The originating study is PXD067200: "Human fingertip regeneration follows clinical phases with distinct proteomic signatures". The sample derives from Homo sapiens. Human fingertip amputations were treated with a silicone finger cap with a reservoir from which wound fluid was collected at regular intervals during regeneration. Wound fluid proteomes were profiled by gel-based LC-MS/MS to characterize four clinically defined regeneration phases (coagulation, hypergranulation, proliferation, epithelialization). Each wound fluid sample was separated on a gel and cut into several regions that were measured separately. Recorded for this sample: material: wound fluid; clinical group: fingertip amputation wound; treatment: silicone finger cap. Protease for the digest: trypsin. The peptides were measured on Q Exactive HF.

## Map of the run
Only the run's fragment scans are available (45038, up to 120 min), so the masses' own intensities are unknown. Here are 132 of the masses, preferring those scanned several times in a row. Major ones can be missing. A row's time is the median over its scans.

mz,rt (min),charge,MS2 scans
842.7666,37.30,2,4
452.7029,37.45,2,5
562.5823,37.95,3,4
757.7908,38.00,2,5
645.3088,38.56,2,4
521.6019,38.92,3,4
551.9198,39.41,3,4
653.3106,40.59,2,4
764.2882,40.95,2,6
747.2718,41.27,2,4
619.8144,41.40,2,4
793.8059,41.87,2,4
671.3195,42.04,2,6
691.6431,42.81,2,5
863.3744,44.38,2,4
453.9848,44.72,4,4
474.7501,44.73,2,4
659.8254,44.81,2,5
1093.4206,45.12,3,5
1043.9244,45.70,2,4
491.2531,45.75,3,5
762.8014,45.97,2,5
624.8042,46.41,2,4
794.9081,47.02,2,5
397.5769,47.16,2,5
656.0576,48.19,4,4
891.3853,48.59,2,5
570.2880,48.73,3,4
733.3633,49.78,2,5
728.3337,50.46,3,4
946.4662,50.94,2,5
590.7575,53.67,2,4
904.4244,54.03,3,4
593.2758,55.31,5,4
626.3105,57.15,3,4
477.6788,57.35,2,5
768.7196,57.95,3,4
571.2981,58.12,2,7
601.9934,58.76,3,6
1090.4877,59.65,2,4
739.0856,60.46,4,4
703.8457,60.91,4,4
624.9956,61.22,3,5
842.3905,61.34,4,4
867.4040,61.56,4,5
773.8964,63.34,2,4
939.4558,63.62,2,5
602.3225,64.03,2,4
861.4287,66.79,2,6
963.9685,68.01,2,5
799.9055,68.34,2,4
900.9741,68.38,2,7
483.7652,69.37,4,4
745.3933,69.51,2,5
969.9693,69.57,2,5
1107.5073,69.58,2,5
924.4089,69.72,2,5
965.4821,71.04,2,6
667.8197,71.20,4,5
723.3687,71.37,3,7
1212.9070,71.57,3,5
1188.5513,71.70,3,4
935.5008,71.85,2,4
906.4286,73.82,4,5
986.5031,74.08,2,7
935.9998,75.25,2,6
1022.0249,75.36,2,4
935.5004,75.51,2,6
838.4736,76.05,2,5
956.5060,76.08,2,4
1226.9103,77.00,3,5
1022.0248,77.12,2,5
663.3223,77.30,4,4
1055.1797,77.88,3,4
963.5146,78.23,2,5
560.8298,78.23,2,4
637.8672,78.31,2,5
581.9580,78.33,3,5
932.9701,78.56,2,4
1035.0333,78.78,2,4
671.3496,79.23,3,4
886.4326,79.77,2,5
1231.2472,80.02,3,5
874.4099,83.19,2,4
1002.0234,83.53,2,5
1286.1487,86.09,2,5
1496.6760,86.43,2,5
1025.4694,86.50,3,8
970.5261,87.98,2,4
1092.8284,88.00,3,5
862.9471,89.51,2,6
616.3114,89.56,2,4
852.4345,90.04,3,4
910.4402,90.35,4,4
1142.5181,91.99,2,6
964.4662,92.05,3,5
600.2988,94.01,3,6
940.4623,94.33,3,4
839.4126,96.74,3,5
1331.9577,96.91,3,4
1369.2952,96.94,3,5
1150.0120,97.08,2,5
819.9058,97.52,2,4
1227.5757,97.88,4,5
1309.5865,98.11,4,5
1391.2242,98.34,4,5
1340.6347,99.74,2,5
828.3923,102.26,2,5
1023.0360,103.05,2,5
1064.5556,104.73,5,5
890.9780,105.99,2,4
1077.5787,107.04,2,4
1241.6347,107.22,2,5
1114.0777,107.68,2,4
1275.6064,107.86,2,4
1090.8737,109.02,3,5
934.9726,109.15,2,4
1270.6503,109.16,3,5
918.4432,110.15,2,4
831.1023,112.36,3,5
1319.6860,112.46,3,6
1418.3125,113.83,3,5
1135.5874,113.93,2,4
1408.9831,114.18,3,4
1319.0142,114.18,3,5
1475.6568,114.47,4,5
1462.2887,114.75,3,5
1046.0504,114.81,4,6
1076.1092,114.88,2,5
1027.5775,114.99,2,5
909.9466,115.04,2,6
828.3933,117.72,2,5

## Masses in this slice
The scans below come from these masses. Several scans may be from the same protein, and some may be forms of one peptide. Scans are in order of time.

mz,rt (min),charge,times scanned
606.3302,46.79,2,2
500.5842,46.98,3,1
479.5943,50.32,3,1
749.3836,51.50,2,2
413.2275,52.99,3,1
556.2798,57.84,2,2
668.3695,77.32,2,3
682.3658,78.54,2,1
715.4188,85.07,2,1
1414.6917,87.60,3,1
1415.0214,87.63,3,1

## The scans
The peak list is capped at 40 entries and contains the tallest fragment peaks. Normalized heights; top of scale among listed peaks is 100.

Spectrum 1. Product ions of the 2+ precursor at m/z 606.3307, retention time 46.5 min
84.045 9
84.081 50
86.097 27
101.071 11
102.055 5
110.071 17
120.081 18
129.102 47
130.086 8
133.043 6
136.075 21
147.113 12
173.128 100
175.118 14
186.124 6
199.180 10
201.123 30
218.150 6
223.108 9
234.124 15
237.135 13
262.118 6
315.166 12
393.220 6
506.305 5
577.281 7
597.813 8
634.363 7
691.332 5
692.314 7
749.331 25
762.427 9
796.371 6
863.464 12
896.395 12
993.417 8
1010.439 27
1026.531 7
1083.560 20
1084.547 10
Annotated peaks:
- 175.118: y1
- 393.220: y3
- 506.305: y4
- 634.363: y5
- 762.427: y6
- 863.464: y7
- 1026.531: y8
- 1083.560: y9
- 186.124: b2
- 597.813: precursor-17^2
- 84.045: imm. Q-17
- 84.081: imm. K-17
- 86.097: imm. L/I
- 101.071: imm. Q
- 120.081: imm. F
- 136.075: imm. Y
Peptide: KGYTQQLAFR
Conf.: 0.99
From: Complement C3 (C3, P01024)

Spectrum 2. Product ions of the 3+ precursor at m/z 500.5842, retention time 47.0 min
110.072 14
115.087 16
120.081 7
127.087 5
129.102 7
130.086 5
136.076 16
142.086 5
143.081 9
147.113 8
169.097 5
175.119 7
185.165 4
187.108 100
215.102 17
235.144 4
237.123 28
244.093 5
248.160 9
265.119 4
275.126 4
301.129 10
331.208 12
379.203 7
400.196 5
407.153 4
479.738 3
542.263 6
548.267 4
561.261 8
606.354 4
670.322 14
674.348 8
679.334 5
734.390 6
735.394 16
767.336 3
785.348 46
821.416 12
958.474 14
Annotated peaks:
- 175.119: y1
- 331.208: y3
- 561.261: y5
- 674.348: y6
- 821.416: y7
- 958.474: y8
- 479.738: y8^2
- 548.267: y9^2
- 143.081: b2
- 542.263: b5
- 679.334: b6
- 670.322: y11-18^2
- 115.087: a2
- 400.196: internal VYH
- 110.072: imm. H
- 120.081: imm. F
- 136.076: imm. Y
Peptide: AAVYHHFIS[Formyl]DGVR
Conf.: 0.90
From: Complement C3 (C3, P01024)

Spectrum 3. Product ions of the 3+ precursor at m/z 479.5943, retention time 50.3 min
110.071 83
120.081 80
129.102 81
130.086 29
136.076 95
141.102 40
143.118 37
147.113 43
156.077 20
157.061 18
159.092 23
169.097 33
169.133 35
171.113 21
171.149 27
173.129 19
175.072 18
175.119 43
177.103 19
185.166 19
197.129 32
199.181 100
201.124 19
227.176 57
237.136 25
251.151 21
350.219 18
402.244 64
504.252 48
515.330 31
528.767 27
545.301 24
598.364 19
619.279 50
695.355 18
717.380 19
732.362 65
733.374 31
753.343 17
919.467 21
Annotated peaks:
- 175.119: y1
- 402.244: y4
- 515.330: y5
- 919.467: y8
- 528.767: y9^2
- 169.097: b2
- 598.364: y6-64
- 141.102: a2
- 350.219: internal VIH
- 110.071: imm. H
Peptide: APVIHQEM[Oxidation]IGGLR
Conf.: 0.99
From: Complement C3 (C3, P01024)

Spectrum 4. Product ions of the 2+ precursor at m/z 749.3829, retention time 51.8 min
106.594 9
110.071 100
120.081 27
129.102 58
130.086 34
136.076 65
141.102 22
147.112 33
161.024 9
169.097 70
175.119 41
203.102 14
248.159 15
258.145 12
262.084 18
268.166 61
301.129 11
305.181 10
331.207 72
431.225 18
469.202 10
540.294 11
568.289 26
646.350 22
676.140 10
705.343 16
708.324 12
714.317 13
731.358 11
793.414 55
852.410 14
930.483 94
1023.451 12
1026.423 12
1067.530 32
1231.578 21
Annotated peaks:
- 175.119: y1
- 331.207: y3
- 646.350: y6
- 793.414: y7
- 930.483: y8
- 1067.530: y9
- 169.097: b2
- 268.166: b3
- 431.225: b4
- 568.289: b5
- 705.343: b6
- 852.410: b7
- 141.102: a2
- 540.294: a5
- 301.129: internal YH
- 110.071: imm. H
- 120.081: imm. F
- 136.076: imm. Y
Peptide: [Delta:H(2)C(2)]-AAVYHHFISDGVR
Conf.: 0.90
From: Complement C3 (C3, P01024)

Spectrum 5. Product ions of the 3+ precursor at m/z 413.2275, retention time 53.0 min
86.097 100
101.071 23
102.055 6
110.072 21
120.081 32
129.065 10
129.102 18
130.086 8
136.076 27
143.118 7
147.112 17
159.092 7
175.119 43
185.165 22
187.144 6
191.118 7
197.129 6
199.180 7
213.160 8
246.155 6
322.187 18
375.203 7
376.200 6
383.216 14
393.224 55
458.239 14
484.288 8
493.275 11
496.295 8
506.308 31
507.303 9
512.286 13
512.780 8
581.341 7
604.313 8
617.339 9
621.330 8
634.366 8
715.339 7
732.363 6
Annotated peaks:
- 175.119: y1
- 322.187: y2
- 393.224: y3
- 506.308: y4
- 634.366: y5
- 375.203: b3
- 604.313: b5
- 732.363: b6
- 376.200: y3-17
- 617.339: y5-17
- 458.239: b4-18
- 715.339: b6-17
- 86.097: imm. L/I
- 101.071: imm. Q
- 120.081: imm. F
- 136.076: imm. Y
Peptide: [Delta:H(2)C(2)]-KGYTQQLAFR
Conf.: 0.40
From: Complement C3 (C3, P01024), if the peptide is right

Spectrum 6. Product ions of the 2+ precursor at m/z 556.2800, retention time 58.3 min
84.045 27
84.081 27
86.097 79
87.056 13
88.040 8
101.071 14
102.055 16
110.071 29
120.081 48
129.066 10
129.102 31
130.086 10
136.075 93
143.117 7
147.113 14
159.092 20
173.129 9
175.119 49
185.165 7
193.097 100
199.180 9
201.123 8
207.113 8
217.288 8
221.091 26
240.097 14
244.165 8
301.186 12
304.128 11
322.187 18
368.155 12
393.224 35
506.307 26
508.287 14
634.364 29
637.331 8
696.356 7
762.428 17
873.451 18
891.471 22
Against scan 1, the neutral mass is about 100.10 Da lighter. Recurring here: scan 1's y1, y3, y4, y5 and y6.
Annotated peaks:
- 175.119: y1
- 322.187: y2
- 393.224: y3
- 506.307: y4
- 634.364: y5
- 762.428: y6
- 891.471: y7
- 221.091: b2
- 873.451: y7-18
- 193.097: a2
- 84.045: imm. Q-17
- 86.097: imm. L/I
- 101.071: imm. Q
- 120.081: imm. F
- 136.075: imm. Y
Peptide: GYT[Formyl]QQLAFR
Conf.: 0.90
From: Complement C3 (C3, P01024)

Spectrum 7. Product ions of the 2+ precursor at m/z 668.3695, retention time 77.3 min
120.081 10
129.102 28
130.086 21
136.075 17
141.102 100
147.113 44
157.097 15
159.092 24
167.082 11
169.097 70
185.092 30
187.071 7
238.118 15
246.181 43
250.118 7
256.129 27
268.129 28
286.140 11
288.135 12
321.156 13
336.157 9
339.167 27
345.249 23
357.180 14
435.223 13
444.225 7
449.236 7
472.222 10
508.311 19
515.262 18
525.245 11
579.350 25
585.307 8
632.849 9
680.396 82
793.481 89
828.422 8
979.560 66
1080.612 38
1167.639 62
Annotated peaks:
- 147.113: y1
- 246.181: y2
- 345.249: y3
- 508.311: y4
- 579.350: y5
- 680.396: y6
- 793.481: y7
- 979.560: y8
- 1080.612: y9
- 1167.639: y10
- 632.849: y11^2
- 169.097: b2
- 256.129: b3
- 357.180: b4
- 828.422: b8
- 129.102: y1-18
- 130.086: y1-17
- 238.118: b3-18
- 339.167: b4-18
- 525.245: b5-18
- 141.102: a2
- 157.097: internal PS-28
- 167.082: internal PS-18
- 185.092: internal PS
- 268.129: internal PST-18
- 286.140: internal PST
- 288.135: internal TW
- 336.157: internal TAY
- 435.223: internal TAYV
- 449.236: internal LTAY
- 472.222: internal PSTW
- 136.075: imm. Y
- 159.092: imm. W
Peptide: APSTWLTAYVVK
Conf.: 0.99
From: Complement C3 (C3, P01024)

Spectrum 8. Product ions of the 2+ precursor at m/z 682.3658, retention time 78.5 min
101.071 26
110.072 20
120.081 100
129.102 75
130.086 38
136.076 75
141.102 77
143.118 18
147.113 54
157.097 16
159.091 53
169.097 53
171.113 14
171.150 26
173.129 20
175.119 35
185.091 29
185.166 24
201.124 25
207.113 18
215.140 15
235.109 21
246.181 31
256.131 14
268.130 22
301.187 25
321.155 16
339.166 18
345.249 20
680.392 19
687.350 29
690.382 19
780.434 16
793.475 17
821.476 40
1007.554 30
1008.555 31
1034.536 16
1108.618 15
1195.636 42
Relative to scan 7, this peptide measures about 27.99 Da heavier. The peaks in common include scan 7's b2, b3, y1, y2 and y3. Shifted by that mass: that scan's y7 to 821.476, y8 to 1007.554, y10 to 1195.636.
Annotated peaks:
- 147.113: y1
- 246.181: y2
- 345.249: y3
- 821.476: y7
- 1007.554: y8
- 1195.636: y10
- 169.097: b2
- 256.131: b3
- 129.102: y1-18
- 130.086: y1-17
- 690.382: y6-18
- 339.166: b4-18
- 141.102: a2
- 157.097: internal PS-28
- 185.091: internal PS
- 207.113: internal AY-28
- 235.109: internal AY
- 136.076: imm. Y
- 159.091: imm. W
- 1008.555: y8 isotope
Peptide: APSTWLT[Formyl]AYVVK
Conf.: 0.70
From: Complement C3 (C3, P01024), if the peptide is right

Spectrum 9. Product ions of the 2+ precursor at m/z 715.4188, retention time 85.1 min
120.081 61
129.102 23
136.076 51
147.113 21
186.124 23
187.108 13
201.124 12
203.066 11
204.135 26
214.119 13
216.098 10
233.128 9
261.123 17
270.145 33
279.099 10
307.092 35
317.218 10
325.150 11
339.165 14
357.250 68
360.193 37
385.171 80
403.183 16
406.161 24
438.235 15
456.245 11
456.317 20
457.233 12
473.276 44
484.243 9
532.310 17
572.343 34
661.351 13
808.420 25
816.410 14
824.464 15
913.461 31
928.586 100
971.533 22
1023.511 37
Annotated peaks:
- 147.113: y1
- 357.250: y3
- 456.317: y4
- 928.586: y8
- 403.183: b4
- 129.102: y1-18
- 270.145: b3-18
- 385.171: b4-18
- 484.243: b5-18
- 360.193: internal VPY
- 473.276: internal PYVI
- 572.343: internal PYVIV
- 136.076: imm. Y
Peptide: SSLS[Formyl]VPYVIVPLK
Conf.: 0.50
Close rivals: S[Formyl]SLSVPYVIVPLK (0.15); SS[Formyl]LSVPYVIVPLK (0.15); [Formyl]-SSLSVPYVIVPLK (0.10)
The site of the modification is ambiguous.
From: Complement C3 (C3, P01024)

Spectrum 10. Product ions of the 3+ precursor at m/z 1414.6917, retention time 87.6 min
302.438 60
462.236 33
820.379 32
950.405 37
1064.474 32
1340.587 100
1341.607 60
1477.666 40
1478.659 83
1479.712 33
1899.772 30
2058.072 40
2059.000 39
Annotated peaks:
- 462.236: y3
- 820.379: y6
- 1064.474: y8
- 1340.587: y10
- 1477.666: y11
Peptide: LKHLIVTPSGC[Carbamidomethyl]GEQN[Deamidated]M[Oxidation]IGMTPTVIAVHYLDETEQWEK
Conf.: 0.20
Close rivals: LKHLIVTPSGC[Carbamidomethyl]GEQNM[Oxidation]IGMTPTVIAVHYLDETEQ[Deamidated]WEK (0.10); LKHLIVTPSGC[Carbamidomethyl]GEQNM[Oxidation]IGMTPTVIAVHYLDETEQWEK at M+1 (0.05); LKHLIVTPSGC[Carbamidomethyl]GEQ[Deamidated]NM[Oxidation]IGMTPTVIAVHYLDETEQWEK (0.05)
From: Complement C3 (C3, P01024), if the peptide is right

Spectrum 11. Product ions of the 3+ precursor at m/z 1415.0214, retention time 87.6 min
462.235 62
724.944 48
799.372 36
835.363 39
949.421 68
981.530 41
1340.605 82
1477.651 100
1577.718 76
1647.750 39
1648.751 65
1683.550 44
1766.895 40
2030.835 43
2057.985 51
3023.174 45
Annotated peaks:
- 462.235: y3
- 949.421: y7
- 1340.605: y10
- 1477.651: y11
- 1647.750: y13
- 2057.985: y17
- 1648.751: y13 isotope
Peptide: LKHLIVTPSGC[Carbamidomethyl]GEQN[Deamidated]M[Oxidation]IGMTPTVIAVHYLDETEQWEK at M+1
Conf.: 0.35
Close rivals: LKHLIVTPSGC[Carbamidomethyl]GEQ[Deamidated]NM[Oxidation]IGMTPTVIAVHYLDETEQWEK at M+1 (0.10); LKHLIVTPSGC[Carbamidomethyl]GEQNM[Oxidation]IGMTPTVIAVHYLDETEQWEK at M+2 (0.05); LKHLIVTPSGC[Carbamidomethyl]GEQNMIGM[Oxidation]TPTVIAVHYLDETEQWEK at M+2 (0.05)
From: Complement C3 (C3, P01024), if the peptide is right

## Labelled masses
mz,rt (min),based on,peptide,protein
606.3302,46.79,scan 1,KGYTQQLAFR,C3
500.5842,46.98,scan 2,AAVYHHFIS[Formyl]DGVR,C3
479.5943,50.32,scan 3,APVIHQEM[Oxidation]IGGLR,C3
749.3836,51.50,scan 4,[Delta:H(2)C(2)]-AAVYHHFISDGVR,C3
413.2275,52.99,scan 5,[Delta:H(2)C(2)]-KGYTQQLAFR (only a guess),"C3, if the peptide is right"
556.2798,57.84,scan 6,GYT[Formyl]QQLAFR,C3
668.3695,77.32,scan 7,APSTWLTAYVVK,C3
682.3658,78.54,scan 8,APSTWLT[Formyl]AYVVK (uncertain),"C3, if the peptide is right"
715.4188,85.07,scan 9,SSLS[Formyl]VPYVIVPLK (site uncertain),C3
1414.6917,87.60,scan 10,LKHLIVTPSGC[Carbamidomethyl]GEQN[Deamidated]M[Oxidation]IGMTPTVIAVHYLDETEQWEK (only a guess),"C3, if the peptide is right"
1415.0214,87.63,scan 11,LKHLIVTPSGC[Carbamidomethyl]GEQN[Deamidated]M[Oxidation]IGMTPTVIAVHYLDETEQWEK at M+1 (only a guess),"C3, if the peptide is right"

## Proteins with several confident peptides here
- Scans 1, 2, 3, 4, 6, 7 and 9: 6 peptides of Complement C3 (C3, P01024). These scans cover residues 892-904, 914-926, 1051-1060, 1073-1084 and 1122-1134 of its 1663 residues. Scans 5, 8, 10 and 11 may belong here too.